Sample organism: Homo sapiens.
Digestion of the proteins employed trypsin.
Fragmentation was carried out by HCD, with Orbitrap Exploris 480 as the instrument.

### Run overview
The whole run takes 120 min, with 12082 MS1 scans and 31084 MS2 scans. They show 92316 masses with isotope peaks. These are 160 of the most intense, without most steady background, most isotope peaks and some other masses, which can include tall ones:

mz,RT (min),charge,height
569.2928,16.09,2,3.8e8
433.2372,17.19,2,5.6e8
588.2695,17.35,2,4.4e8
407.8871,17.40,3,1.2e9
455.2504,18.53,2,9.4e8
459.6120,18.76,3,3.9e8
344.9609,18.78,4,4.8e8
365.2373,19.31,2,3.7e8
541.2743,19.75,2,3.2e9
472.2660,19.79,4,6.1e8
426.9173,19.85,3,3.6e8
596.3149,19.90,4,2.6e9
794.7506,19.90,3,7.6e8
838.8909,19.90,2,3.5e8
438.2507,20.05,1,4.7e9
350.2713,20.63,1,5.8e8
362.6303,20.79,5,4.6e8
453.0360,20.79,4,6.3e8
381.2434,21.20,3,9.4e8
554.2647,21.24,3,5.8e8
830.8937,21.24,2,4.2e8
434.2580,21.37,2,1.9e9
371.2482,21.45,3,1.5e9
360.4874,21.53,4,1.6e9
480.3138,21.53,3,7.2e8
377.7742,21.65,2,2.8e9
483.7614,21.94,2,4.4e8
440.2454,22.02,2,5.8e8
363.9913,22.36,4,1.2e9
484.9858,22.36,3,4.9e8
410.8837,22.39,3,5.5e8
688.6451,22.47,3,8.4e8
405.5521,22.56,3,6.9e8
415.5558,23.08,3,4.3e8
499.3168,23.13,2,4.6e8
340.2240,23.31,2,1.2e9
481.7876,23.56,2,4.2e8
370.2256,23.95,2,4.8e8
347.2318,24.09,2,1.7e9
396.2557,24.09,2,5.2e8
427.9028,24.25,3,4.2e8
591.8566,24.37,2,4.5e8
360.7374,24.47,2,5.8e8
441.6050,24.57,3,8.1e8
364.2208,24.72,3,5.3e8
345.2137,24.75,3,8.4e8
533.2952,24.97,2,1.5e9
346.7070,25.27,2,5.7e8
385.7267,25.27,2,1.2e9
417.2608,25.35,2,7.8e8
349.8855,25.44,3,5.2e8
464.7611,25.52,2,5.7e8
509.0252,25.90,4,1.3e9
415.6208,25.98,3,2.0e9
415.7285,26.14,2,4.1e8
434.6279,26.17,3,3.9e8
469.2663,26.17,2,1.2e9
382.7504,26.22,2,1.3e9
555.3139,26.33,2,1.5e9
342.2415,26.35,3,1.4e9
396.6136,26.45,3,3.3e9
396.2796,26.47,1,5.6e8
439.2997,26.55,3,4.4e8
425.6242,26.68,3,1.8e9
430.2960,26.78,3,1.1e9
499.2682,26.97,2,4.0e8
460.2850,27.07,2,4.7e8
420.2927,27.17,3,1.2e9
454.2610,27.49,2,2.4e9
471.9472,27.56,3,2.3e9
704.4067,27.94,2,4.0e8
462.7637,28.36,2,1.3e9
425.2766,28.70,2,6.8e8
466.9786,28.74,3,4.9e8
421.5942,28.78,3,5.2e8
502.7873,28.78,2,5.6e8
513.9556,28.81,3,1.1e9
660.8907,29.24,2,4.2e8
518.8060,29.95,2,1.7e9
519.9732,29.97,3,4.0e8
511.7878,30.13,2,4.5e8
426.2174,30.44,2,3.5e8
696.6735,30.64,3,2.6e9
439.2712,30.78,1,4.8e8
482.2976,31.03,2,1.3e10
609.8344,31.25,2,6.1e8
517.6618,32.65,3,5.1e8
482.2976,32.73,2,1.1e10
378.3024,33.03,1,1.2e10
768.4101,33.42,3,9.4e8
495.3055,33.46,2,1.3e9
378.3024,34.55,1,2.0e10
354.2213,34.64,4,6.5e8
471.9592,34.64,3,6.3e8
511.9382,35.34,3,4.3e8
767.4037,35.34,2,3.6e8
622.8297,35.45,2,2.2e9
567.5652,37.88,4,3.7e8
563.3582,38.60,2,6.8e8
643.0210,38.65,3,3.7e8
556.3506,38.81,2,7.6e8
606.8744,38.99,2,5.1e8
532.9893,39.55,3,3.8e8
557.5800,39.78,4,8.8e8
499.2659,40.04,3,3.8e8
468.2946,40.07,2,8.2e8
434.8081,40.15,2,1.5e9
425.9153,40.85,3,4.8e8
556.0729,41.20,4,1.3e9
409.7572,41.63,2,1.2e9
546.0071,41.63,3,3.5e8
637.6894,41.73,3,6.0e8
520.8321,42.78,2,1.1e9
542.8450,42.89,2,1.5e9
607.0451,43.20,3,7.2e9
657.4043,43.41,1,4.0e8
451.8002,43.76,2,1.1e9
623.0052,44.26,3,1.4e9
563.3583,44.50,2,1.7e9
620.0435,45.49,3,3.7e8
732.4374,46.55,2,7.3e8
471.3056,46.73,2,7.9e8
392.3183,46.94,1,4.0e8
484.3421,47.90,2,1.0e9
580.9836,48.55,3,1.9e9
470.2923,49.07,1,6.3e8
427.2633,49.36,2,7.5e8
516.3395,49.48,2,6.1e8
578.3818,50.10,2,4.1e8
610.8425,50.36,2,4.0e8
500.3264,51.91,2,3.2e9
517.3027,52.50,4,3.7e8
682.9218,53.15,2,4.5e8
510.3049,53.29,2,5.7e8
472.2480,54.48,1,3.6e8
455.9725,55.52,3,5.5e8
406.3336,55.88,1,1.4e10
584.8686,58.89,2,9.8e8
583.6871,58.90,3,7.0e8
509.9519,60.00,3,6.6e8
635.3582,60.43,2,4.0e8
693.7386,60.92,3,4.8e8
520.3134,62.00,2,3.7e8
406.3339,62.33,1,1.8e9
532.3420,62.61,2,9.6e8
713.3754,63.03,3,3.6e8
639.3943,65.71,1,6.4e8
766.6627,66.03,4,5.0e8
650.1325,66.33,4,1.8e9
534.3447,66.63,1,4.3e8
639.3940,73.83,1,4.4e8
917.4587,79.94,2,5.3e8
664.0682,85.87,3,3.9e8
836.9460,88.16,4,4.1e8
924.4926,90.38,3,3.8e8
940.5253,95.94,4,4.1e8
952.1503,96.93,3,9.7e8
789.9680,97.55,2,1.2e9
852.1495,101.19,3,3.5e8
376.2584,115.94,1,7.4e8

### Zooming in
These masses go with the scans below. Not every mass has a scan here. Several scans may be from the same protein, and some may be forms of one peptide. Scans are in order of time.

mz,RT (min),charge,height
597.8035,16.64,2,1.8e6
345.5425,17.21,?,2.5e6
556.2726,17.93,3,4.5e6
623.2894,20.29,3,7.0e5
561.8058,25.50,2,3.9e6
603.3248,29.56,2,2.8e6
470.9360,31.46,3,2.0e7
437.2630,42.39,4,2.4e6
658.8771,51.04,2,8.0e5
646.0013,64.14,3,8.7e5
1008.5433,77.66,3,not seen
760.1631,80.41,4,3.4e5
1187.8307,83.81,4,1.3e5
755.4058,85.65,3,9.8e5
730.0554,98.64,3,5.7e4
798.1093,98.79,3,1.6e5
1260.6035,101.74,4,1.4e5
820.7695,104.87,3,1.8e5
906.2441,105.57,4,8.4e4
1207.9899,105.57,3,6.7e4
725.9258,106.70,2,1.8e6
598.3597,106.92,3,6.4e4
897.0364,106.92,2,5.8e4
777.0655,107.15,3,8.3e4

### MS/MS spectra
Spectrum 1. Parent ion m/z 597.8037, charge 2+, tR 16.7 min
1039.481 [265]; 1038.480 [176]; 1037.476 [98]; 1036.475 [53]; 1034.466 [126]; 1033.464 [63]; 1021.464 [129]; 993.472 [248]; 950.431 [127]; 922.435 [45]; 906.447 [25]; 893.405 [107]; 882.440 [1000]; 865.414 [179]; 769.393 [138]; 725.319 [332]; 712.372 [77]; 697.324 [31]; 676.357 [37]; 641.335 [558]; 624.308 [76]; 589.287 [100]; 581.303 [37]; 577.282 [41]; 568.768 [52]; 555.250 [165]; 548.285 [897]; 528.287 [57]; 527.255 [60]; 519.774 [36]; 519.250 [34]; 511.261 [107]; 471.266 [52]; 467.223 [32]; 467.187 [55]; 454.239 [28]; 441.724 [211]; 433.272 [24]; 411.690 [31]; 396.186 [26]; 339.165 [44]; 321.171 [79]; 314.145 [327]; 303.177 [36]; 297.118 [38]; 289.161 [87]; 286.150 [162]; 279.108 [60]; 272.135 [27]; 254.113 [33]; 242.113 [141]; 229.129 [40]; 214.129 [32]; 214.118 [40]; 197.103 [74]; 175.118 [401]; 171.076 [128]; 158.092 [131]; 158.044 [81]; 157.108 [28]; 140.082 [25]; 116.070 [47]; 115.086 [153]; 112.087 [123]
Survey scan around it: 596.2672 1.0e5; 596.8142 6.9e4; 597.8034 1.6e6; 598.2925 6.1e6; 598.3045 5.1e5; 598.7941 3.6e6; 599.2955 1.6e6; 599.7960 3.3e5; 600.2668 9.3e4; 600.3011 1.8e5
Potential peptides: {"(tmtpro)-QNETENR": "90%"}
Protein: Inositol 1,4,5-trisphosphate-gated calcium channel ITPR1 (ITPR1, Q14643)
Fragment assignments: 112.087 -> Imm-R-NH3 | 157.108 -> y1-H2O | 158.092 -> y1-NH3 | 175.118 -> y1 | 272.135 -> y2-NH3 | 289.161 -> y2 | 433.272 -> b1 | 519.250 -> y4 | 589.287 -> precursor-NH3++ | 676.357 -> b3 | 906.447 -> b5

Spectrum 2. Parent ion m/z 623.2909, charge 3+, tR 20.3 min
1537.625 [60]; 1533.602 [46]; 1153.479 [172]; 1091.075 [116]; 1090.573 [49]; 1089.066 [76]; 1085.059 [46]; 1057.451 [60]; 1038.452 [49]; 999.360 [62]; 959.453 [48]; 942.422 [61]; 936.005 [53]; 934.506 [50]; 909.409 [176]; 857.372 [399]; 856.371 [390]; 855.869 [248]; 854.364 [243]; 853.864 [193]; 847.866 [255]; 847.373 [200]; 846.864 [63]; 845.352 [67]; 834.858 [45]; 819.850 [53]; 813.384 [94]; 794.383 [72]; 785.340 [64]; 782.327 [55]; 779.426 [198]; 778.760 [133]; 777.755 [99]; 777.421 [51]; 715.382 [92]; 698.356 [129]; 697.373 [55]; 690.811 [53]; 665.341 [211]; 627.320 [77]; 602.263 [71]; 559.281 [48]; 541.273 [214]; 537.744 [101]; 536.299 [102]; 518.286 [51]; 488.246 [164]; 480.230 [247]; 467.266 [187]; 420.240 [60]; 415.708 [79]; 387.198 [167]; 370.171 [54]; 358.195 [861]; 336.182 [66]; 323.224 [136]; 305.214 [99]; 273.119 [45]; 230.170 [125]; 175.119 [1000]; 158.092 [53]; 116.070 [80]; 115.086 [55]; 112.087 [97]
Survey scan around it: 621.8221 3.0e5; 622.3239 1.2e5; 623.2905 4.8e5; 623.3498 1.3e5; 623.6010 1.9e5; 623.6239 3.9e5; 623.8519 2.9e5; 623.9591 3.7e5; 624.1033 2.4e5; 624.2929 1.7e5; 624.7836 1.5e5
Potential peptides: {"(tmtpro)-GSSEEDEDARTPDR": "99%"}
Protein: LEM domain-containing protein 2 (LEMD2, Q8NC56)
Fragment assignments: 112.087 -> Imm-R-NH3 | 158.092 -> y1-NH3 | 175.119 -> y1 | 273.119 -> y2-NH3 | 305.214 -> tag ion | 358.195 -> y6++ | 370.171 -> y3-NH3 | 387.198 -> y3 | 415.708 -> y7++ | 480.230 -> y8++ | 488.246 -> y4 | 518.286 -> b3-H2O | 536.299 -> b3 | 537.744 -> y9++ | 602.263 -> y10++ | 627.320 -> y5-NH3 | 665.341 -> b4 | 690.811 -> b10++ | 697.373 -> y6-H2O | 698.356 -> y6-NH3 | 715.382 -> y6 | 794.383 -> b5 | 813.384 -> y7-NH3 | 847.373 -> b13++ | 909.409 -> b6 | 942.422 -> y8-NH3 | 959.453 -> y8 | 1038.452 -> b7 | 1057.451 -> y9-NH3 | 1153.479 -> b8

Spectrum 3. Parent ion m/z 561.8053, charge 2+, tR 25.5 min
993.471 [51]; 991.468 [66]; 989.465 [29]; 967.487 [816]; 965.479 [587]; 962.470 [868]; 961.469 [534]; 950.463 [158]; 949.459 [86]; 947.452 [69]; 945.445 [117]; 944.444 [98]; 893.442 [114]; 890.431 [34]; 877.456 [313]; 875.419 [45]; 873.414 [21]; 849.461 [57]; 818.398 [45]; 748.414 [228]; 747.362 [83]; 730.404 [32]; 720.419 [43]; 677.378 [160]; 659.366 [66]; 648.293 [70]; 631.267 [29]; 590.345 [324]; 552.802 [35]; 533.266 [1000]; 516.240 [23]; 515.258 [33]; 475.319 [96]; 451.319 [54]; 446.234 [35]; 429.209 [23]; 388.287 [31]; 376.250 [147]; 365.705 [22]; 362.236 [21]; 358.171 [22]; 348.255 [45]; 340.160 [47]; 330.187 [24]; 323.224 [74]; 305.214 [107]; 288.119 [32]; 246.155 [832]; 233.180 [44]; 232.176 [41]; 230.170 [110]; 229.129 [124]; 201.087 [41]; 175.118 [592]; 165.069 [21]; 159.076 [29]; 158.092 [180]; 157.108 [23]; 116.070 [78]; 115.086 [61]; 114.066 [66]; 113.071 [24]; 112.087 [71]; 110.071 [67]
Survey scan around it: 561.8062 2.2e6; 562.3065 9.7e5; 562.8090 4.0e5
Potential peptides: {"(tmtpro)-AVDSAEAR": "99%"}
Protein: Intraflagellar transport protein 27 homolog (IFT27, Q9BW83)
Fragment assignments: 112.087 -> Imm-R-NH3 | 157.108 -> y1-H2O | 158.092 -> y1-NH3 | 159.076 -> int. SA | 175.118 -> y1 | 201.087 -> int. AE | 229.129 -> y2-NH3 | 246.155 -> y2 | 288.119 -> int. SAE | 305.214 -> tag ion | 348.255 -> a1 | 358.171 -> y3-NH3 | 376.250 -> b1 | 429.209 -> y4-NH3 | 446.234 -> y4 | 475.319 -> b2 | 515.258 -> y5-H2O | 516.240 -> y5-NH3 | 533.266 -> y5 | 552.802 -> precursor-H2O++ | 590.345 -> b3 | 631.267 -> y6-NH3 | 648.293 -> y6 | 659.366 -> b4-H2O | 677.378 -> b4 | 720.419 -> a5 | 730.404 -> b5-H2O | 747.362 -> y7 | 748.414 -> b5 | 849.461 -> a6 | 877.456 -> b6

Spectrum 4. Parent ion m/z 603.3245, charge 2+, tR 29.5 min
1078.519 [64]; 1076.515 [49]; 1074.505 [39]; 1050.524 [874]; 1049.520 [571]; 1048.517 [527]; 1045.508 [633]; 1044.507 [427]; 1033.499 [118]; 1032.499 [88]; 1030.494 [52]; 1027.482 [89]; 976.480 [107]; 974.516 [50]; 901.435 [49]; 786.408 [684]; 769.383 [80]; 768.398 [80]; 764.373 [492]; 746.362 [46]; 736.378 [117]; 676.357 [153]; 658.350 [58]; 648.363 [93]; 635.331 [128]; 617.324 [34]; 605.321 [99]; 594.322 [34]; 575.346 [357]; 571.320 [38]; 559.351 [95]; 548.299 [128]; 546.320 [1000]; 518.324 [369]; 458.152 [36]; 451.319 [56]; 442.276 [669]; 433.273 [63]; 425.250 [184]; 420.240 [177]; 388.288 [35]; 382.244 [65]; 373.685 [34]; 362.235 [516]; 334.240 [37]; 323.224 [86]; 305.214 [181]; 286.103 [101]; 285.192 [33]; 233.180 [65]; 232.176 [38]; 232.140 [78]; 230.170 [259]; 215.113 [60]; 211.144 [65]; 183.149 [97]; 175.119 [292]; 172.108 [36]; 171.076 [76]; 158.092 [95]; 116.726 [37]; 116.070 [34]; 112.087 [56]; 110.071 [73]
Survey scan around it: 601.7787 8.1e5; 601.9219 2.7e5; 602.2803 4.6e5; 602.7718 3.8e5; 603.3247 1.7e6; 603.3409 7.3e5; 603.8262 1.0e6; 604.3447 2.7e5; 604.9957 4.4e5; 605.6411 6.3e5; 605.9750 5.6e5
Potential peptides: {"(tmtpro)-DQSEPLGR": "99%"}
Protein: 2',5'-phosphodiesterase 12 (PDE12, Q6L8Q7)
Fragment assignments: 112.087 -> Imm-R-NH3 | 158.092 -> y1-NH3 | 175.119 -> y1 | 215.113 -> y2-NH3 | 232.140 -> y2 | 305.214 -> tag ion | 420.240 -> b1 | 425.250 -> y4-NH3 | 442.276 -> y4 | 548.299 -> b2 | 571.320 -> y5 | 594.322 -> precursor-H2O++ | 617.324 -> b3-H2O | 635.331 -> b3 | 658.350 -> y6 | 736.378 -> a4 | 746.362 -> b4-H2O | 764.373 -> b4 | 768.398 -> y7-H2O | 769.383 -> y7-NH3 | 786.408 -> y7 | 974.516 -> b6

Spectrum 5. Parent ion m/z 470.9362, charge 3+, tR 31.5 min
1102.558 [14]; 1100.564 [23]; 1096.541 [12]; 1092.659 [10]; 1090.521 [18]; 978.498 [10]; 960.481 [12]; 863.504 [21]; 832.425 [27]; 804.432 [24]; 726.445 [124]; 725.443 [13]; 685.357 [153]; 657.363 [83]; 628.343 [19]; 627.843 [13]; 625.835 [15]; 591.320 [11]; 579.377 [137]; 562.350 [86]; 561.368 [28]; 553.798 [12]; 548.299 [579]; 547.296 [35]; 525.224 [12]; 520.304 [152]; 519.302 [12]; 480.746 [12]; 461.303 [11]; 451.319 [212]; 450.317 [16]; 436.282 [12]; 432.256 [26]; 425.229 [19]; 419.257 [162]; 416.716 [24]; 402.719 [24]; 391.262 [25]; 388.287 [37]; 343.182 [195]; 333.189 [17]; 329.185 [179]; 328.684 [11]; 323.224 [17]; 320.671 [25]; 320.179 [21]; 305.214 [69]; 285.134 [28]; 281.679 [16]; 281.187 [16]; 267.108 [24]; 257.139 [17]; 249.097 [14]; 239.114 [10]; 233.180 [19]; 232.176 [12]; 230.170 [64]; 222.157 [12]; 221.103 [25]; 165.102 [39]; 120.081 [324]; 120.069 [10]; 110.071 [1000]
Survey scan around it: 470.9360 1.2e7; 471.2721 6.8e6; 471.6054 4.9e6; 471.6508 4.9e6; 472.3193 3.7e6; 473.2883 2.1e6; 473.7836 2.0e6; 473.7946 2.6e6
Potential peptides: {"(tmtpro)-DGAHFQK(tmtpro)": "90%"}
Protein: Intraflagellar transport protein 27 homolog (IFT27, Q9BW83)
Fragment assignments: 110.071 -> Imm-H | 120.081 -> Imm-F | 257.139 -> int. HF-CO | 281.679 -> y2-NH3++ | 285.134 -> int. HF | 305.214 -> tag ion | 343.182 -> b4++ | 416.716 -> b5++ | 432.256 -> y4++ | 451.319 -> y1 | 480.746 -> b6++ | 520.304 -> a3 | 548.299 -> b3 | 561.368 -> y2-H2O | 562.350 -> y2-NH3 | 579.377 -> y2 | 657.363 -> a4 | 685.357 -> b4 | 726.445 -> y3 | 804.432 -> a5 | 832.425 -> b5 | 863.504 -> y4 | 960.481 -> b6

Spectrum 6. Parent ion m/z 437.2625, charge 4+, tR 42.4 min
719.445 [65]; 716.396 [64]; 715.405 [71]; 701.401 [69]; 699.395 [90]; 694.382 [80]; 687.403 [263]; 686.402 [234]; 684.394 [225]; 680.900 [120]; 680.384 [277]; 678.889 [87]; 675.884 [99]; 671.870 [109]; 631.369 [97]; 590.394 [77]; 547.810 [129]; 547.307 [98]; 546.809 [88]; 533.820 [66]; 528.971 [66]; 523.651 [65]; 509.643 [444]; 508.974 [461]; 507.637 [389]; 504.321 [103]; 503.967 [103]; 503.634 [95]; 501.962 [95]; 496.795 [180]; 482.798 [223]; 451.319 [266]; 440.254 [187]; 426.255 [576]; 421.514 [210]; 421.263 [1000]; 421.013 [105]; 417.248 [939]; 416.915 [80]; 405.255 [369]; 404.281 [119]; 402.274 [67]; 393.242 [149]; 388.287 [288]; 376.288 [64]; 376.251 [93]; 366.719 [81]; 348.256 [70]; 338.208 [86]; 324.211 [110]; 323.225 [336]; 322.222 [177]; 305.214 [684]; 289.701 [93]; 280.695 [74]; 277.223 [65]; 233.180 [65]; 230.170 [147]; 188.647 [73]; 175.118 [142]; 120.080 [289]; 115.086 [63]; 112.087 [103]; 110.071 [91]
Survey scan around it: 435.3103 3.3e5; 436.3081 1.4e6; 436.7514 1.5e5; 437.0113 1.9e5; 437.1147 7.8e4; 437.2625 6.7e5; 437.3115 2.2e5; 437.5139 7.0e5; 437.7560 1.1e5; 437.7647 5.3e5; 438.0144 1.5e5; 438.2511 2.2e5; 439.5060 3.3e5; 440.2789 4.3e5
Potential peptides: {"(tmtpro)-VRN(deam)GFLM(ox)RK(tmtpro)": "80%"}
Protein: Collagen alpha-3(VI) chain (COL6A3, P12111), if the peptide is right
Fragment assignments: 112.087 -> Imm-R-NH3 | 120.080 -> Imm-F | 280.695 -> b2++ | 305.214 -> tag ion | 338.208 -> b3++ | 366.719 -> b4++ | 376.288 -> a1 | 404.281 -> b1 | 421.263 -> precursor-CH4SO++++ | 421.514 -> precursor-CH4SO++++ iso1 | 440.254 -> b5++ | 451.319 -> y1 | 496.795 -> b6++ | 590.394 -> y2-NH3 | 715.405 -> b4-NH3

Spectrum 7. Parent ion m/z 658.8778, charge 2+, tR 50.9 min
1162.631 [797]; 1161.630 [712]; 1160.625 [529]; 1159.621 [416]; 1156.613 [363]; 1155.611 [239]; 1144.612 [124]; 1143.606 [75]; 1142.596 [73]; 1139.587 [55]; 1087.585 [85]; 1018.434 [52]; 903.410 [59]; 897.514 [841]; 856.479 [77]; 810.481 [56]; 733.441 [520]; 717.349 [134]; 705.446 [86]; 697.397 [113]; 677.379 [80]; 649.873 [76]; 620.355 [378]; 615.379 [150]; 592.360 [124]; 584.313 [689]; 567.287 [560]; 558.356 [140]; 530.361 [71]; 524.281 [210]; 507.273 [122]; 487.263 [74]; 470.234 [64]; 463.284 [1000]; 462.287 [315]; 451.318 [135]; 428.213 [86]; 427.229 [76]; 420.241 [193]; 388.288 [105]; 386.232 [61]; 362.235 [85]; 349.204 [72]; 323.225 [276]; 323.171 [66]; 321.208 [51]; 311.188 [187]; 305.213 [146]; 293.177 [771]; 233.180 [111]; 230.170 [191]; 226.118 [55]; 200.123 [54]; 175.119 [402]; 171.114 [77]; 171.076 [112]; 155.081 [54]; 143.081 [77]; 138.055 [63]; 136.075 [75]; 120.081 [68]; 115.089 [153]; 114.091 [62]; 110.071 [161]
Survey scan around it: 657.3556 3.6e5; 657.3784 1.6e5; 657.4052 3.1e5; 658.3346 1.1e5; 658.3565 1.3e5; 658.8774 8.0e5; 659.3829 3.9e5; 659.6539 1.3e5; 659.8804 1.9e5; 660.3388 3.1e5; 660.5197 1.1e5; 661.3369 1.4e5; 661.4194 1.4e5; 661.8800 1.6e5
Potential peptides: {"(tmtpro)-DSLIPPQSR": "99%"}
Protein: LEM domain-containing protein 2 (LEMD2, Q8NC56)
Fragment assignments: 175.119 -> y1 | 305.213 -> tag ion | 323.171 -> int. PPQ | 349.204 -> y6++ | 420.241 -> b1 | 470.234 -> y4-NH3 | 487.263 -> y4 | 507.273 -> b2 | 567.287 -> y5-NH3 | 584.313 -> y5 | 592.360 -> a3 | 620.355 -> b3 | 649.873 -> precursor-H2O++ | 697.397 -> y6 | 705.446 -> a4 | 733.441 -> b4 | 810.481 -> y7 | 897.514 -> y8

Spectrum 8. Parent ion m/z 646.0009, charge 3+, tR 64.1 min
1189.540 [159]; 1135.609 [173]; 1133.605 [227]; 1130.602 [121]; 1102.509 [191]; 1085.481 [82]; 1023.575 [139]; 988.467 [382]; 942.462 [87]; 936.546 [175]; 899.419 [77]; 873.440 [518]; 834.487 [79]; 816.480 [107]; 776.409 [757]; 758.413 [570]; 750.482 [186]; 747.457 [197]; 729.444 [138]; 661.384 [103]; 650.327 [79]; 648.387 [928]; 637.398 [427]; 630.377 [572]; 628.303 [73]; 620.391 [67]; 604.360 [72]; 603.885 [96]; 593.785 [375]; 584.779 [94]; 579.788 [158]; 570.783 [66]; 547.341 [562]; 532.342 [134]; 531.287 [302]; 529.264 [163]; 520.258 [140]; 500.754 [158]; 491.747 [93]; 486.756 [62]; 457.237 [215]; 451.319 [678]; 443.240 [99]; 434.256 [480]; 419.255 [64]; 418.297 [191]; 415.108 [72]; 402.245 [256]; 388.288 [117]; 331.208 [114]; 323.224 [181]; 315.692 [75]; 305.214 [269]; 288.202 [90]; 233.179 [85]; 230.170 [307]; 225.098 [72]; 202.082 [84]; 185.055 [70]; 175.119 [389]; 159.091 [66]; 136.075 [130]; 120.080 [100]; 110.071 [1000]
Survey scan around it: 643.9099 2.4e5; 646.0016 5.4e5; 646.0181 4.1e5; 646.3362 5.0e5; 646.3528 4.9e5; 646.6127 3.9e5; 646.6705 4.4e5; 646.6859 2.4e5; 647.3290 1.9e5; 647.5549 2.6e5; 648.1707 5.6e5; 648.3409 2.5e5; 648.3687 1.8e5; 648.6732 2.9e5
Potential peptides: {"(tmtpro)-ELTVSNN(deam)DINEAGVR": "95%"}
Protein: Ribonuclease inhibitor (RNH1, P13489)
Fragment assignments: 175.119 -> y1 | 202.082 -> int. SN | 305.214 -> tag ion | 331.208 -> y3 | 402.245 -> y4 | 434.256 -> b1 | 531.287 -> y5 | 547.341 -> b2 | 620.391 -> a3 | 628.303 -> y6-NH3 | 630.377 -> b3-H2O | 648.387 -> b3 | 729.444 -> b4-H2O | 747.457 -> b4 | 758.413 -> y7 | 816.480 -> b5-H2O | 834.487 -> b5 | 873.440 -> y8 | 988.467 -> y9 | 1085.481 -> y10-NH3 | 1102.509 -> y10 | 1189.540 -> y11

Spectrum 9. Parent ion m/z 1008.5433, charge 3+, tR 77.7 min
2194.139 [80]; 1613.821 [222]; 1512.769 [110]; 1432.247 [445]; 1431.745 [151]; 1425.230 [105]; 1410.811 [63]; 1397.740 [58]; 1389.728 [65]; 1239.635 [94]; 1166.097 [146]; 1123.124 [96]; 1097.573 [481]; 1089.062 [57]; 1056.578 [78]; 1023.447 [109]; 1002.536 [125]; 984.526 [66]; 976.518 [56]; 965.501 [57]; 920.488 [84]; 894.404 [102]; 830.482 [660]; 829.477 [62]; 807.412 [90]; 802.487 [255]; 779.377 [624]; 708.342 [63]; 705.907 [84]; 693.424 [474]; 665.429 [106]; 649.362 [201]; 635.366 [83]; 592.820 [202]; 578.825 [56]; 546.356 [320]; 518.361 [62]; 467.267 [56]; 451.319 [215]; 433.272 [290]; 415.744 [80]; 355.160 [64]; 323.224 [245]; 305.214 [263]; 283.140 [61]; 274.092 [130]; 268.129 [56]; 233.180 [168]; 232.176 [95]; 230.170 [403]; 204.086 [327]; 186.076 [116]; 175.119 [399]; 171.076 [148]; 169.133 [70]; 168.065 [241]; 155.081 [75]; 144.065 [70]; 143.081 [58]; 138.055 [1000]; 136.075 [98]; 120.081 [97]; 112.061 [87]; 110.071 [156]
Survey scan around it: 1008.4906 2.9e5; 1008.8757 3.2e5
Potential peptides: {"(tmtpro)-QLFHPEQLITGK(tmtpro)EDAANNYAR": "99%"}
Protein: Tubulin alpha-1B chain (TUBA1B, P68363) (or a close relative)
Fragment assignments: 110.071 -> Imm-H | 120.081 -> Imm-F | 136.075 -> Imm-Y | 143.081 -> int. AA | 175.119 -> y1 | 305.214 -> tag ion | 355.160 -> int. PEQ | 415.744 -> b4++ | 433.272 -> b1 | 518.361 -> a2 | 546.356 -> b2 | 592.820 -> b7++ | 649.362 -> b8++ | 665.429 -> a3 | 693.424 -> b3 | 705.907 -> b9++ | 708.342 -> y6 | 779.377 -> y7 | 802.487 -> a4 | 807.412 -> y12++ | 830.482 -> b4 | 894.404 -> y8 | 920.488 -> y14++ | 984.526 -> y15++ | 1002.536 -> precursor-H2O+++ | 1023.447 -> y9 | 1056.578 -> b6 | 1089.062 -> y17-NH3++ | 1097.573 -> y17++ | 1123.124 -> b14++ | 1166.097 -> y18++ | 1239.635 -> y19++ | 1389.728 -> b19++ | 1410.811 -> b9 | 1512.769 -> y11 | 1613.821 -> y12 | 2194.139 -> y17

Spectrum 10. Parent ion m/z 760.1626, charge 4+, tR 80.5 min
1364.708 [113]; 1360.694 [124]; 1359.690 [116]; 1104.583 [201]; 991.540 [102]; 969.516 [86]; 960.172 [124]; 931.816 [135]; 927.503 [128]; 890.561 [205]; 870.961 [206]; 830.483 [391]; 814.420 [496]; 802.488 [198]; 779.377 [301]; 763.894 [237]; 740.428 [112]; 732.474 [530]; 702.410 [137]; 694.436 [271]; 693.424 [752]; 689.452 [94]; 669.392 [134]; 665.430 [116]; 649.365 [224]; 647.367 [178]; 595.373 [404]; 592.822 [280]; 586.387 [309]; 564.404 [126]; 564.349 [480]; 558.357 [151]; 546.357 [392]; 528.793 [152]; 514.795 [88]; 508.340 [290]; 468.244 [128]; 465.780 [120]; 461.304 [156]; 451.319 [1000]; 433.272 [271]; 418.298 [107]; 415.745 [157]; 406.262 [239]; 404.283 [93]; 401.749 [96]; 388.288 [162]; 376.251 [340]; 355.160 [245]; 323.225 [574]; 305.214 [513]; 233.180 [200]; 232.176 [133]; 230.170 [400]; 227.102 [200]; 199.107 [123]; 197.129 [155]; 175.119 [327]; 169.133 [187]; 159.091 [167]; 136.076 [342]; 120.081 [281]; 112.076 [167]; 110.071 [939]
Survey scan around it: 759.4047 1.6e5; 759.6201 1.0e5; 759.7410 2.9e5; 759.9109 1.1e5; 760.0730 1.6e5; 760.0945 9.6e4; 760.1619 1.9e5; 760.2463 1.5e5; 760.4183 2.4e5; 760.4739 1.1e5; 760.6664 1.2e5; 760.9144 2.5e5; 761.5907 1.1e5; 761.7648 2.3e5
Potential peptides: {"(tmtpro)-QLFHPEQLITGK(tmtpro)E(me)DAANNYAR": "45%", "(tmtpro)-QLFHPEQLITGK(tmtpro)ED(me)AANNYAR": "40%"}
Same sequence; the site is what is uncertain.
Protein: Tubulin alpha-1B chain (TUBA1B, P68363) (or a close relative)
Fragment assignments, assuming the first: 110.071 -> Imm-H | 120.081 -> Imm-F | 136.076 -> Imm-Y | 175.119 -> y1 | 305.214 -> tag ion | 355.160 -> int. PEQ | 415.745 -> b4++ | 433.272 -> b1 | 468.244 -> int. PEQL | 528.793 -> b6++ | 546.357 -> b2 | 592.822 -> b7++ | 649.365 -> b8++ | 665.430 -> a3 | 693.424 -> b3 | 763.894 -> y11++ | 779.377 -> y7 | 802.488 -> a4 | 814.420 -> y12++ | 830.483 -> b4 | 870.961 -> y13++ | 927.503 -> y14++ | 991.540 -> y15++ | 1104.583 -> y17++

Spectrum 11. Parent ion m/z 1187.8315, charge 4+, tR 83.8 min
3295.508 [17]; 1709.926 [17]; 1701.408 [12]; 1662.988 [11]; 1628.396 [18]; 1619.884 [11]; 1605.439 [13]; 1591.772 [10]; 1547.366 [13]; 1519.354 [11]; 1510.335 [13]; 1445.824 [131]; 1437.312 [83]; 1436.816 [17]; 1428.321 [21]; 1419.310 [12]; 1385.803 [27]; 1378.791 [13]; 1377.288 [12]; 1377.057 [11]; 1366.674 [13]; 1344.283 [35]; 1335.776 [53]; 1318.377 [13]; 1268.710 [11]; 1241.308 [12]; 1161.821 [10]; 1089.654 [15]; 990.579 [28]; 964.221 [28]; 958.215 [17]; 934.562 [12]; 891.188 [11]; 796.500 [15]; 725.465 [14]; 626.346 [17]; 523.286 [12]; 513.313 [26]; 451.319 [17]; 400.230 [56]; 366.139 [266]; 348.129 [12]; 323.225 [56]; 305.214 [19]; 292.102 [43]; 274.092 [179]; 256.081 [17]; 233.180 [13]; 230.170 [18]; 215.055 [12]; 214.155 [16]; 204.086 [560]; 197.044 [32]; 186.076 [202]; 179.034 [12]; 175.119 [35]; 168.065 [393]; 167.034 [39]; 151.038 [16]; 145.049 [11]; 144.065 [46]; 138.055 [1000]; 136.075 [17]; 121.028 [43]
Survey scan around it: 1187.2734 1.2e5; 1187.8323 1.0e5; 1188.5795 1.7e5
Potential peptides: {"(tmtpro)-QLINALQINNTAVGHALVLPAGR, glycosylated (about 2061 Da of glycan, composition uncertain)": "90%"}
Protein: Collagen alpha-3(VI) chain (COL6A3, P12111)
Fragment assignments: 138.055 -> ox HexNAc fragment | 144.065 -> ox HexNAc fragment | 168.065 -> ox HexNAc-2H2O | 175.119 -> y1 | 186.076 -> ox HexNAc-H2O | 204.086 -> ox HexNAc | 305.214 -> tag ion | 366.139 -> ox HexHexNAc | 400.230 -> y4 | 513.313 -> y5 | 725.465 -> y7 | 796.500 -> y8 | 964.221 -> Y1+++ | 990.579 -> y10 | 1089.654 -> y11 | 1344.283 -> Y0++ | 1445.824 -> Y1++ | 1547.366 -> Y2++ | 1628.396 -> Y3++

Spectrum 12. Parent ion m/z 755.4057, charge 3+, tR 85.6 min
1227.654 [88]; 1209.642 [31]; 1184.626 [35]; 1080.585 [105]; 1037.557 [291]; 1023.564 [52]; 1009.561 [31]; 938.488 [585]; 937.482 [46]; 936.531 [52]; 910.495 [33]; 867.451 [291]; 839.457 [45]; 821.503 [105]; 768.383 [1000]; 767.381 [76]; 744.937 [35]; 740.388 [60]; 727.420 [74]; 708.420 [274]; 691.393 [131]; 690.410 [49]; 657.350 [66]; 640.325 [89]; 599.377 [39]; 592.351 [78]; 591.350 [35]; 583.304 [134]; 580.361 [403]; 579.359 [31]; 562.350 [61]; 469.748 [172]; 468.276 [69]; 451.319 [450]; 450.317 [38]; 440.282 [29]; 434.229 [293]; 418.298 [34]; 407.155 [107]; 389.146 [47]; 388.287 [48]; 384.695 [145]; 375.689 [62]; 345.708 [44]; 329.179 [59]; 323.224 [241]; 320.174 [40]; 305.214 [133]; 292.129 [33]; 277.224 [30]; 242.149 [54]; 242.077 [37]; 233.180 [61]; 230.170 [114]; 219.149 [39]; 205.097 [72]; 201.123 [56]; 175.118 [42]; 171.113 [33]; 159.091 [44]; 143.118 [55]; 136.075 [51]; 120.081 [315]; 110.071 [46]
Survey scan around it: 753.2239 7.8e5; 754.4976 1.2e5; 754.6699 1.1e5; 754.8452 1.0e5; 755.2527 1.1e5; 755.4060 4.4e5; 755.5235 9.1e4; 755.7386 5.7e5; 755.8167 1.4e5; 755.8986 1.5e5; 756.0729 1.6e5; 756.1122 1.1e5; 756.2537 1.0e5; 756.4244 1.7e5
Potential peptides: {"(tmtpro)-YDGQVAVFGSDLQEK(tmtpro)": "99%"}
Protein: Ubiquitin-like modifier-activating enzyme 1 (UBA1, P22314)
Fragment assignments: 120.081 -> Imm-F | 136.075 -> Imm-Y | 143.118 -> int. VA-CO | 171.113 -> int. VA | 205.097 -> int. FG | 242.149 -> int. LQ | 292.129 -> int. FGS | 305.214 -> tag ion | 345.708 -> y3-H2O++ | 407.155 -> int. FGSD | 440.282 -> a1 | 451.319 -> y1 | 468.276 -> b1 | 562.350 -> y2-H2O | 580.361 -> y2 | 583.304 -> b2 | 640.325 -> b3 | 690.410 -> y3-H2O | 691.393 -> y3-NH3 | 708.420 -> y3 | 740.388 -> a4 | 768.383 -> b4 | 821.503 -> y4 | 839.457 -> a5 | 867.451 -> b5 | 910.495 -> a6 | 936.531 -> y5 | 938.488 -> b6 | 1009.561 -> a7 | 1023.564 -> y6 | 1037.557 -> b7 | 1080.585 -> y7 | 1184.626 -> b8 | 1209.642 -> y8-H2O | 1227.654 -> y8

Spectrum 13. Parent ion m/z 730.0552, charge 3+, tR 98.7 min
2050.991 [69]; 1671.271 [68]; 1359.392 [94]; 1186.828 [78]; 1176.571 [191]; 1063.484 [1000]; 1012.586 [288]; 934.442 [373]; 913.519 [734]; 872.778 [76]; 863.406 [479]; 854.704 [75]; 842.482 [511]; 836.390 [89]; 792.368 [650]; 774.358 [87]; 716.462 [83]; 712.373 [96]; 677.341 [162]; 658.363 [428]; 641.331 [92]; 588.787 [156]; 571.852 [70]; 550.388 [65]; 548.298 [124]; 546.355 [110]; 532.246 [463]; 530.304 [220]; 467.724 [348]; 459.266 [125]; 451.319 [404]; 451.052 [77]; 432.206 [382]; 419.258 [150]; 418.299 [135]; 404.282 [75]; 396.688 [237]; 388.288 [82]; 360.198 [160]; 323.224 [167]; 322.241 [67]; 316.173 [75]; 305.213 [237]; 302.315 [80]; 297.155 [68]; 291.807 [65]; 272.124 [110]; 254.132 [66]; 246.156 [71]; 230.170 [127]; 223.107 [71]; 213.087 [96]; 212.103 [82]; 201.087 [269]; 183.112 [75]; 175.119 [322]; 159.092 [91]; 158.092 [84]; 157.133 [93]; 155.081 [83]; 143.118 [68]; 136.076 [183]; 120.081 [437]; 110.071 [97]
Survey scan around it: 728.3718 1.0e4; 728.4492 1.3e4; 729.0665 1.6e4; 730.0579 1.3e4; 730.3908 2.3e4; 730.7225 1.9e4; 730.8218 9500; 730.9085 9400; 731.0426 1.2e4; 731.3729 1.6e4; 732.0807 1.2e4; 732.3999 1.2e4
Potential peptides: {"(tmtpro)-NEEDAAELVALAQAVNAR": "99%"}
Protein: Ubiquitin-like modifier-activating enzyme 1 (UBA1, P22314)
Fragment assignments: 158.092 -> y1-NH3 | 175.119 -> y1 | 201.087 -> int. AE | 246.156 -> y2 | 272.124 -> int. AAE | 305.213 -> tag ion | 360.198 -> y3 | 419.258 -> b1 | 459.266 -> y4 | 530.304 -> y5 | 548.298 -> b2 | 641.331 -> y6-NH3 | 658.363 -> y6 | 677.341 -> b3 | 712.373 -> y7-NH3 | 774.358 -> b4-H2O | 792.368 -> b4 | 842.482 -> y8 | 863.406 -> b5 | 913.519 -> y9 | 934.442 -> b6 | 1012.586 -> y10 | 1063.484 -> b7 | 1176.571 -> b8

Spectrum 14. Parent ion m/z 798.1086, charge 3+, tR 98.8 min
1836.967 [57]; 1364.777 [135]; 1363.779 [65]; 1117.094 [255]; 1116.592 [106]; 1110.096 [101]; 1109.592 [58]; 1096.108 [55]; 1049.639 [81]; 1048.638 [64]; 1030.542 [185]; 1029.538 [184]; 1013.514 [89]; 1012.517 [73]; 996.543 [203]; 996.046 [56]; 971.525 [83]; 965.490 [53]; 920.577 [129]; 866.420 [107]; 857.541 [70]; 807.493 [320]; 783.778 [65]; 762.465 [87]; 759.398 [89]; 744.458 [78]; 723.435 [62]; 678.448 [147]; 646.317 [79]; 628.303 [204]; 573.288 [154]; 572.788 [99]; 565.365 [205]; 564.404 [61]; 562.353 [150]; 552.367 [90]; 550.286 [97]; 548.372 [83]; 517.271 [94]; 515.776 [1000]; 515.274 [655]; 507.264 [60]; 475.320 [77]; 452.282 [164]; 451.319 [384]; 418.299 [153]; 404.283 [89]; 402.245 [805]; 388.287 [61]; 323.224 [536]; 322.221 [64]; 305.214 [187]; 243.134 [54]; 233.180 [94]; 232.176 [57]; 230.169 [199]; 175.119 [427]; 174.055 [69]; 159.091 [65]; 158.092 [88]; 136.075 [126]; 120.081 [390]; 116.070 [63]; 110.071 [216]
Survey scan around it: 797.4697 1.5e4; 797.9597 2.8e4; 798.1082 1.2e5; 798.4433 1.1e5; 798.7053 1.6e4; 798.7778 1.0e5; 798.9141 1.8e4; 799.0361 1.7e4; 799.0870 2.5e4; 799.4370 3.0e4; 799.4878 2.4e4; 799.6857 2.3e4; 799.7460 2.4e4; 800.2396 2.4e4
Potential peptides: {"(tmtpro)-FLLELQISN(deam)NRLEDAGVR": "99%"}
Protein: Ribonuclease inhibitor (RNH1, P13489)
Fragment assignments: 120.081 -> Imm-F | 158.092 -> y1-NH3 | 175.119 -> y1 | 243.134 -> int. LE | 305.214 -> tag ion | 402.245 -> y4 | 452.282 -> b1 | 515.274 -> y9++ | 517.271 -> y5 | 565.365 -> b2 | 572.788 -> y10++ | 628.303 -> y6-H2O | 646.317 -> y6 | 678.448 -> b3 | 759.398 -> y7 | 807.493 -> b4 | 920.577 -> b5 | 996.046 -> b14++ | 1012.517 -> y9-NH3 | 1013.514 -> y9-NH3 iso1 | 1029.538 -> y9 | 1030.542 -> y9 iso1 | 1048.638 -> b6 | 1049.639 -> b6 iso1 | 1363.779 -> b9

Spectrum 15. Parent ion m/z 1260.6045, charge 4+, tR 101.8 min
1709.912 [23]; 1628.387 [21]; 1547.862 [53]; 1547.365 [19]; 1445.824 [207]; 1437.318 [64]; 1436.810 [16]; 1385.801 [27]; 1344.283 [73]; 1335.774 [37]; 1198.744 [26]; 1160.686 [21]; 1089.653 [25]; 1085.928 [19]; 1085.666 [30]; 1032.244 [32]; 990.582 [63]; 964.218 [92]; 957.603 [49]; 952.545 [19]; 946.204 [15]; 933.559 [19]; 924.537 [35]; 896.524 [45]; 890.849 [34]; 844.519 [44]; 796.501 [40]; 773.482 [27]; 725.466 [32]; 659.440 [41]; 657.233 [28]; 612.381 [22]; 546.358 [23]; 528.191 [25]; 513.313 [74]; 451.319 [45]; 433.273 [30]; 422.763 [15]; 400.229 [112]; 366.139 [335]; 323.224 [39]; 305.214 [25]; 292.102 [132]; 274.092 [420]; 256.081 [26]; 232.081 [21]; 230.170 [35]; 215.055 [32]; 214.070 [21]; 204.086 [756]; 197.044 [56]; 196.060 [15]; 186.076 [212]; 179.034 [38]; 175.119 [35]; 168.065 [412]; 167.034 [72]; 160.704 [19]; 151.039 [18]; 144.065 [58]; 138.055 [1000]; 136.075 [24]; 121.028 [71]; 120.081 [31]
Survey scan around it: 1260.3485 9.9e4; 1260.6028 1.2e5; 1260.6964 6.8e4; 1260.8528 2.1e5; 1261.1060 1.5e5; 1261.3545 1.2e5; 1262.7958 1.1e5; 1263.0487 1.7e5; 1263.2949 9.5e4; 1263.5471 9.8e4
Potential peptides: {"(tmtpro)-QLINALQINNTAVGHALVLPAGR plus an N-glycan near 2352 Da; its composition is open": "90%"}
Protein: Collagen alpha-3(VI) chain (COL6A3, P12111)
Fragment assignments: 138.055 -> ox HexNAc fragment | 144.065 -> ox HexNAc fragment | 168.065 -> ox HexNAc-2H2O | 175.119 -> y1 | 186.076 -> ox HexNAc-H2O | 204.086 -> ox HexNAc | 274.092 -> ox NeuAc-H2O | 292.102 -> ox NeuAc | 305.214 -> tag ion | 366.139 -> ox HexHexNAc | 400.229 -> y4 | 433.273 -> b1 | 513.313 -> y5 | 528.191 -> ox Hex2HexNAc | 546.358 -> b2 | 612.381 -> y6 | 657.233 -> ox HexHexNAcNeuAc | 659.440 -> b3 | 725.466 -> y7 | 773.482 -> b4 | 796.501 -> y8 | 844.519 -> b5 | 896.524 -> Y0+++ | 933.559 -> y9 | 957.603 -> b6 | 964.218 -> Y1+++ | 990.582 -> y10 | 1085.666 -> b7 | 1085.928 -> Y3+++ | 1089.653 -> y11 | 1160.686 -> y12 | 1198.744 -> b8 | 1344.283 -> Y0++ | 1445.824 -> Y1++ | 1547.365 -> Y2++ | 1547.862 -> Y2++ iso1 | 1628.387 -> Y3++

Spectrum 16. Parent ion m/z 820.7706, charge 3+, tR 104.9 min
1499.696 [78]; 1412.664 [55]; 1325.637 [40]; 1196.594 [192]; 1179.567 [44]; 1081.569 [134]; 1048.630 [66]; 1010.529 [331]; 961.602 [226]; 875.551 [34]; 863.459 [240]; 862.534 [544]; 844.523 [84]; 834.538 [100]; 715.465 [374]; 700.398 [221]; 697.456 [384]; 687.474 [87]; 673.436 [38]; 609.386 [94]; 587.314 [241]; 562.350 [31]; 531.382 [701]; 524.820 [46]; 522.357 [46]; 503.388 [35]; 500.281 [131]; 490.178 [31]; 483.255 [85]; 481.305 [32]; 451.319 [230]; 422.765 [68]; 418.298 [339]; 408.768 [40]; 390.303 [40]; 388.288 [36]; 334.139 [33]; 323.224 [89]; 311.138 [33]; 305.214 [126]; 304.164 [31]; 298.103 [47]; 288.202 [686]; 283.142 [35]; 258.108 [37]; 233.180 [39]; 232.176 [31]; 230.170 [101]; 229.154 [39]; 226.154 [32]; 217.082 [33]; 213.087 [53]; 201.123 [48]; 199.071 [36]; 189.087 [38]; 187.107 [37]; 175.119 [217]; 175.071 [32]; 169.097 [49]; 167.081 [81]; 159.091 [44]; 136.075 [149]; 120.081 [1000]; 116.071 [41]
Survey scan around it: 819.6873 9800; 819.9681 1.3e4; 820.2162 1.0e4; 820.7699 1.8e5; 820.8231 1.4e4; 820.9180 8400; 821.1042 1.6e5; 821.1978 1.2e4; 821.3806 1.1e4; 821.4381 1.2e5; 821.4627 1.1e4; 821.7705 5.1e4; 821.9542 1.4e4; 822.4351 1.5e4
Potential peptides: {"(tmtpro)-LLPSFVSSEN(deam)AFYLSPDIR": "99%"}
Protein: Collagen alpha-3(VI) chain (COL6A3, P12111)
Fragment assignments: 120.081 -> Imm-F | 136.075 -> Imm-Y | 169.097 -> int. VS-H2O | 175.071 -> int. SS | 175.119 -> y1 | 187.107 -> int. VS | 189.087 -> int. SE-CO | 199.071 -> int. SE-H2O | 201.123 -> int. LS | 213.087 -> int. PD | 217.082 -> int. SE | 283.142 -> int. FY-CO | 288.202 -> y2 | 305.214 -> tag ion | 311.138 -> int. FY | 334.139 -> int. N(deam)AF | 390.303 -> a1 | 418.298 -> b1 | 483.255 -> y4-NH3 | 500.281 -> y4 | 503.388 -> a2 | 531.382 -> b2 | 587.314 -> y5 | 687.474 -> a4 | 697.456 -> b4-H2O | 700.398 -> y6 | 715.465 -> b4 | 834.538 -> a5 | 844.523 -> b5-H2O | 862.534 -> b5 | 863.459 -> y7 | 961.602 -> b6 | 1010.529 -> y8 | 1048.630 -> b7 | 1081.569 -> y9 | 1179.567 -> y10-NH3 | 1196.594 -> y10 | 1325.637 -> y11 | 1412.664 -> y12 | 1499.696 -> y13

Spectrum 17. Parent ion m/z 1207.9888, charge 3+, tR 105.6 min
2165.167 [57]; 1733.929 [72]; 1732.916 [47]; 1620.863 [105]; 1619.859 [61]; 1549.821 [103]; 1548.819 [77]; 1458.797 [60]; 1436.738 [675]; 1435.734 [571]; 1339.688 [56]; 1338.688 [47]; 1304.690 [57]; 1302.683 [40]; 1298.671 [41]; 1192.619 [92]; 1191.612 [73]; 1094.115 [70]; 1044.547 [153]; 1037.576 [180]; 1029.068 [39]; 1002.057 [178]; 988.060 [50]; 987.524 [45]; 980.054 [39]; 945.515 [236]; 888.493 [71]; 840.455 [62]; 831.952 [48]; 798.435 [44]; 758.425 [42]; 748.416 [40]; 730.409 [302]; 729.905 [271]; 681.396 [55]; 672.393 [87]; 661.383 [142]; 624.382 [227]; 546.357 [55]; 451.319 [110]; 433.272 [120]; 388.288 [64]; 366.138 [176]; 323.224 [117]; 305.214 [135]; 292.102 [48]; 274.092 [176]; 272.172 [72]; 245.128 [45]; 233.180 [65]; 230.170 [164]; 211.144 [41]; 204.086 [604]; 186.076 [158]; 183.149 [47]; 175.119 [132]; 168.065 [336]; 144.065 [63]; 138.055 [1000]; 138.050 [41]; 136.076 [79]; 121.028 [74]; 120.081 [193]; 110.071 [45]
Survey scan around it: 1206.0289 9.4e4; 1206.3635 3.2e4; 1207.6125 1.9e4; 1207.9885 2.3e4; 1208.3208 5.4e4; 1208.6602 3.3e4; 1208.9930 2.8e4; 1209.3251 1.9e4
Potential peptides: {"(tmtpro)-QLDSYK(tmtpro)N(deam)GFLNLALPFFGFSEPLAAPR": "99%"}
Protein: Ubiquitin-like modifier-activating enzyme 1 (UBA1, P22314)
Fragment assignments: 120.081 -> Imm-F | 136.076 -> Imm-Y | 175.119 -> y1 | 183.149 -> int. LP-CO | 211.144 -> int. LP | 245.128 -> int. PF | 272.172 -> y2 | 305.214 -> tag ion | 433.272 -> b1 | 546.357 -> b2 | 624.382 -> y6 | 661.383 -> b3 | 672.393 -> b6++ | 729.905 -> b7++ | 730.409 -> b4-H2O | 748.416 -> b4 | 798.435 -> int. DSYK(tmtpro) | 831.952 -> b9++ | 840.455 -> y8 | 888.493 -> b10++ | 945.515 -> b11++ | 987.524 -> y9 | 1002.057 -> b12++ | 1029.068 -> b13-NH3++ | 1037.576 -> b13++ | 1044.547 -> y10 | 1094.115 -> b14++ | 1191.612 -> y11 | 1192.619 -> y11 iso1 | 1338.688 -> y12 | 1339.688 -> y12 iso1 | 1435.734 -> y13 | 1436.738 -> y13 iso1 | 1458.797 -> b7 | 1548.819 -> y14 | 1549.821 -> y14 iso1 | 1619.859 -> y15 | 1620.863 -> y15 iso1

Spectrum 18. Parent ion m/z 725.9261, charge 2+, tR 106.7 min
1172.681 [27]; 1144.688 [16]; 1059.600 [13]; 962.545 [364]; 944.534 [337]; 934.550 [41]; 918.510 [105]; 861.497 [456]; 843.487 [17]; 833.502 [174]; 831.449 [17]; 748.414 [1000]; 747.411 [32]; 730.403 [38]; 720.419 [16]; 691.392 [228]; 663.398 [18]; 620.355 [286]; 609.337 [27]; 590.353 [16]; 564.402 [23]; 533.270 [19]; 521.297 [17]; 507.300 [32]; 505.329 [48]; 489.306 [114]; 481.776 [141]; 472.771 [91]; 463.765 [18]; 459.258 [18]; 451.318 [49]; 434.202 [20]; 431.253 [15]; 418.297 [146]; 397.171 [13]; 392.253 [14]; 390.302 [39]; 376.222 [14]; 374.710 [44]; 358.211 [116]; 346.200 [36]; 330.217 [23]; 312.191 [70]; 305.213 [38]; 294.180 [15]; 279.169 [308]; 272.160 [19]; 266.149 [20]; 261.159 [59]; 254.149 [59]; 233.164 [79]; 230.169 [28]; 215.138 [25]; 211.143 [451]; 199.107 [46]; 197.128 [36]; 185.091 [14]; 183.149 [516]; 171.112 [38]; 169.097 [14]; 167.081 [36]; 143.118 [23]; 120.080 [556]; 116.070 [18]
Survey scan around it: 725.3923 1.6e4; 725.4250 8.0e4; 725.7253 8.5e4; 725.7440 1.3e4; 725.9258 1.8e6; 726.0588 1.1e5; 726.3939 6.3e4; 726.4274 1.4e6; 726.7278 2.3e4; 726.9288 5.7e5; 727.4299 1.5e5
Potential peptides: {"(tmtpro)-LSDAGITPLFL": "99%"}
Protein: Collagen alpha-3(VI) chain (COL6A3, P12111)
Fragment assignments: 120.080 -> Imm-F | 143.118 -> int. GI-CO | 171.112 -> int. GI | 183.149 -> int. PL-CO | 197.128 -> int. IT-H2O | 199.107 -> int. TP | 211.143 -> int. PL | 215.138 -> int. IT | 254.149 -> int. GIT-H2O | 261.159 -> y2-H2O | 272.160 -> int. GIT | 279.169 -> y2 | 294.180 -> int. ITP-H2O | 305.213 -> tag ion | 312.191 -> int. ITP | 358.211 -> int. PLF | 390.302 -> a1 | 392.253 -> y3 | 418.297 -> b1 | 459.258 -> int. TPLF | 489.306 -> y4 | 505.329 -> b2 | 590.353 -> y5 | 620.355 -> b3 | 663.398 -> a4 | 691.392 -> b4 | 720.419 -> a5 | 730.403 -> b5-H2O | 748.414 -> b5 | 833.502 -> a6 | 843.487 -> b6-H2O | 861.497 -> b6 | 934.550 -> a7 | 944.534 -> b7-H2O | 962.545 -> b7 | 1059.600 -> b8 | 1144.688 -> a9 | 1172.681 -> b9

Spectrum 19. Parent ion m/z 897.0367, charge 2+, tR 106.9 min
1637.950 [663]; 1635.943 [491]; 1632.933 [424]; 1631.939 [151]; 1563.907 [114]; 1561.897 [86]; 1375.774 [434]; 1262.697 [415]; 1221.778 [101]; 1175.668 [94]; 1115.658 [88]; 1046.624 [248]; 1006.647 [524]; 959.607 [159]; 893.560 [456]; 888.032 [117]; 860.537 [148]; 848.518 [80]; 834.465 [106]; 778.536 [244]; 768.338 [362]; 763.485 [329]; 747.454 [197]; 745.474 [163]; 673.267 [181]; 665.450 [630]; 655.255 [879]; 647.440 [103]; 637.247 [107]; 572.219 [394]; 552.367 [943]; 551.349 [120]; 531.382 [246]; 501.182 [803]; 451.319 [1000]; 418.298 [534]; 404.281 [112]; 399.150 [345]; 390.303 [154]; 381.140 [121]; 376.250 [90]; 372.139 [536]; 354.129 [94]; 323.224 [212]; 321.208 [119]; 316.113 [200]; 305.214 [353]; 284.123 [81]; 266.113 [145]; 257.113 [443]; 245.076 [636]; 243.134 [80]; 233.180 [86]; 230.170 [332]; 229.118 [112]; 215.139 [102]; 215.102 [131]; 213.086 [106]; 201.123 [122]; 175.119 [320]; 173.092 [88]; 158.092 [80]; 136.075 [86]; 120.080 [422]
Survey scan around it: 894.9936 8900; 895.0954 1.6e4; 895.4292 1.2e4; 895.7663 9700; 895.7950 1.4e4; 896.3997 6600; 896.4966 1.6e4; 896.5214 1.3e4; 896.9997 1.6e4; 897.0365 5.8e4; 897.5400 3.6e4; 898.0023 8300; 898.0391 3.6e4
Potential peptides: {"(tmtpro)-LISQ(deam)IVSSITASLR": "99%"}
Protein: Tubulin alpha-1B chain (TUBA1B, P68363) (or a close relative)
Fragment assignments: 158.092 -> y1-NH3 | 175.119 -> y1 | 305.214 -> tag ion | 390.303 -> a1 | 418.298 -> b1 | 531.382 -> b2 | 747.454 -> b4 | 834.465 -> y8 | 860.537 -> b5 | 888.032 -> precursor-H2O++ | 959.607 -> b6 | 1115.658 -> b8-H2O | 1175.668 -> y11 | 1262.697 -> y12 | 1375.774 -> y13

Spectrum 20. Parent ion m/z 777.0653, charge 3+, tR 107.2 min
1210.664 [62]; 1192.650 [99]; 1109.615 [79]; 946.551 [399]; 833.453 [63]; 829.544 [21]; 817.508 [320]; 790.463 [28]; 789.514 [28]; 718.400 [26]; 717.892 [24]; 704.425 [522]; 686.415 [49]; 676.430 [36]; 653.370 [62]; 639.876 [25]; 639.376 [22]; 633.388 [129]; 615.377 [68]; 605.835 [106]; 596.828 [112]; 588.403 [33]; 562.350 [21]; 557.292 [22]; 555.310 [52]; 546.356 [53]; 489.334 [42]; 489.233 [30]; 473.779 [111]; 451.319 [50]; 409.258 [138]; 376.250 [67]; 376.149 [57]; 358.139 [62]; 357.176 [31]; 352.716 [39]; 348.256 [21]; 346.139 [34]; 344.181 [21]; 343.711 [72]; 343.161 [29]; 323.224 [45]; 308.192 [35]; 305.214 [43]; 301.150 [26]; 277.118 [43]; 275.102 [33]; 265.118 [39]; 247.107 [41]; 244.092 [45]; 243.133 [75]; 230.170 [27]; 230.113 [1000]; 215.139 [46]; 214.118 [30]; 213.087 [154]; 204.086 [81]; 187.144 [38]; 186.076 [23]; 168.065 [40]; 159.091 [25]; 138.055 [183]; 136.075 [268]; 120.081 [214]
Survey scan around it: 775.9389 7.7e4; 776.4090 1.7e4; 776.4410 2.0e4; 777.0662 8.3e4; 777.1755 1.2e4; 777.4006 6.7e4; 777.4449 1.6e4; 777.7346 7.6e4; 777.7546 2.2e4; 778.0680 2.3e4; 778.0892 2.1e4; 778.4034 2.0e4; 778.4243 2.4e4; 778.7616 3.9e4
Potential peptides: {"(tmtpro)-ALGSAIEYTIENVFESAPN": "99%"}
Protein: Collagen alpha-3(VI) chain (COL6A3, P12111)
Fragment assignments: 120.081 -> Imm-F | 136.075 -> Imm-Y | 187.144 -> int. TI-CO | 213.087 -> y2-NH3 | 214.118 -> int. NV | 215.139 -> int. TI | 230.113 -> y2 | 243.133 -> int. IE | 244.092 -> int. EN | 247.107 -> int. YT-H2O | 265.118 -> int. YT | 277.118 -> int. FE | 301.150 -> y3 | 305.214 -> tag ion | 343.161 -> int. ENV | 344.181 -> int. TIE | 348.256 -> a1 | 357.176 -> int. IEN | 376.250 -> b1 | 489.334 -> b2 | 546.356 -> b3 | 615.377 -> b4-H2O | 633.388 -> b4 | 676.430 -> a5 | 686.415 -> b5-H2O | 704.425 -> b5 | 789.514 -> a6 | 817.508 -> b6 | 946.551 -> b7 | 1109.615 -> b8 | 1192.650 -> b9-H2O | 1210.664 -> b9

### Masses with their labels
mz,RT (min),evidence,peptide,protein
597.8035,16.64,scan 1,(tmtpro)-QNETENR,ITPR1
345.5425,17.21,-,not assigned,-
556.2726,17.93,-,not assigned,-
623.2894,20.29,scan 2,(tmtpro)-GSSEEDEDARTPDR,LEMD2
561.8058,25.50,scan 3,(tmtpro)-AVDSAEAR,IFT27
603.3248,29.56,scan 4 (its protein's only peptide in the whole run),(tmtpro)-DQSEPLGR,PDE12 (rests on one peptide)
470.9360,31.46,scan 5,(tmtpro)-DGAHFQK(tmtpro),IFT27
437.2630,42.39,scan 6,(tmtpro)-VRN(deam)GFLM(ox)RK(tmtpro) (uncertain),"COL6A3, if the peptide is right"
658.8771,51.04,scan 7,(tmtpro)-DSLIPPQSR,LEMD2
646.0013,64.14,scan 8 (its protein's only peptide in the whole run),(tmtpro)-ELTVSNN(deam)DINEAGVR,RNH1 (rests on one peptide)
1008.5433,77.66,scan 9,(tmtpro)-QLFHPEQLITGK(tmtpro)EDAANNYAR,TUBA1B (or a close relative)
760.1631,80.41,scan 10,(tmtpro)-QLFHPEQLITGK(tmtpro)E(me)DAANNYAR (site uncertain),TUBA1B (or a close relative)
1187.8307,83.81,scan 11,(tmtpro)-QLINALQINNTAVGHALVLPAGR carrying about 2061 Da of N-glycan of unsettled composition,COL6A3
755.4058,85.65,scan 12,(tmtpro)-YDGQVAVFGSDLQEK(tmtpro),UBA1
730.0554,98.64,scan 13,(tmtpro)-NEEDAAELVALAQAVNAR,UBA1
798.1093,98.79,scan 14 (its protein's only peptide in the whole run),(tmtpro)-FLLELQISN(deam)NRLEDAGVR,RNH1 (rests on one peptide)
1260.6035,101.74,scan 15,(tmtpro)-QLINALQINNTAVGHALVLPAGR carrying about 2352 Da of N-glycan of unsettled composition,COL6A3
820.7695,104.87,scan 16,(tmtpro)-LLPSFVSSEN(deam)AFYLSPDIR,COL6A3
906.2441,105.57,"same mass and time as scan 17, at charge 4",(tmtpro)-QLDSYK(tmtpro)N(deam)GFLNLALPFFGFSEPLAAPR,UBA1
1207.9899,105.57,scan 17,(tmtpro)-QLDSYK(tmtpro)N(deam)GFLNLALPFFGFSEPLAAPR,UBA1
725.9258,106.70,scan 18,(tmtpro)-LSDAGITPLFL,COL6A3
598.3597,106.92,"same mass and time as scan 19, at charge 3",(tmtpro)-LISQ(deam)IVSSITASLR,TUBA1B (or a close relative)
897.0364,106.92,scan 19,(tmtpro)-LISQ(deam)IVSSITASLR,TUBA1B (or a close relative)
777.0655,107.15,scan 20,(tmtpro)-ALGSAIEYTIENVFESAPN,COL6A3

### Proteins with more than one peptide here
- Scans 2 and 7: 2 peptides of LEM domain-containing protein 2 (LEMD2, Q8NC56). These scans cover residues 137-150 and 446-454 of its 503 residues.
- Scans 3 and 5: 2 peptides of Intraflagellar transport protein 27 homolog (IFT27, Q9BW83). These scans cover residues 28-34 and 132-139 of its 186 residues.
- Scans 8 and 14: 2 peptides of Ribonuclease inhibitor (RNH1, P13489). These scans cover residues 174-188 and 342-359 of its 461 residues.
- Scans 9, 10 and 19: 2 peptides of Tubulin alpha-1B chain (TUBA1B, P68363). These scans cover residues 85-105 and 230-243 of its 451 residues. Each could also come from a close relative.
- Scans 11, 15, 16, 18 and 20: 4 peptides of Collagen alpha-3(VI) chain (COL6A3, P12111). These scans cover residues 2533-2543, 2550-2572, 2714-2732 and 2815-2833 of its 3177 residues. Scan 6 may belong here too.
- Scans 12, 13 and 17: 3 peptides of Ubiquitin-like modifier-activating enzyme 1 (UBA1, P22314). These scans cover residues 351-368, 451-465 and 918-944 of its 1058 residues.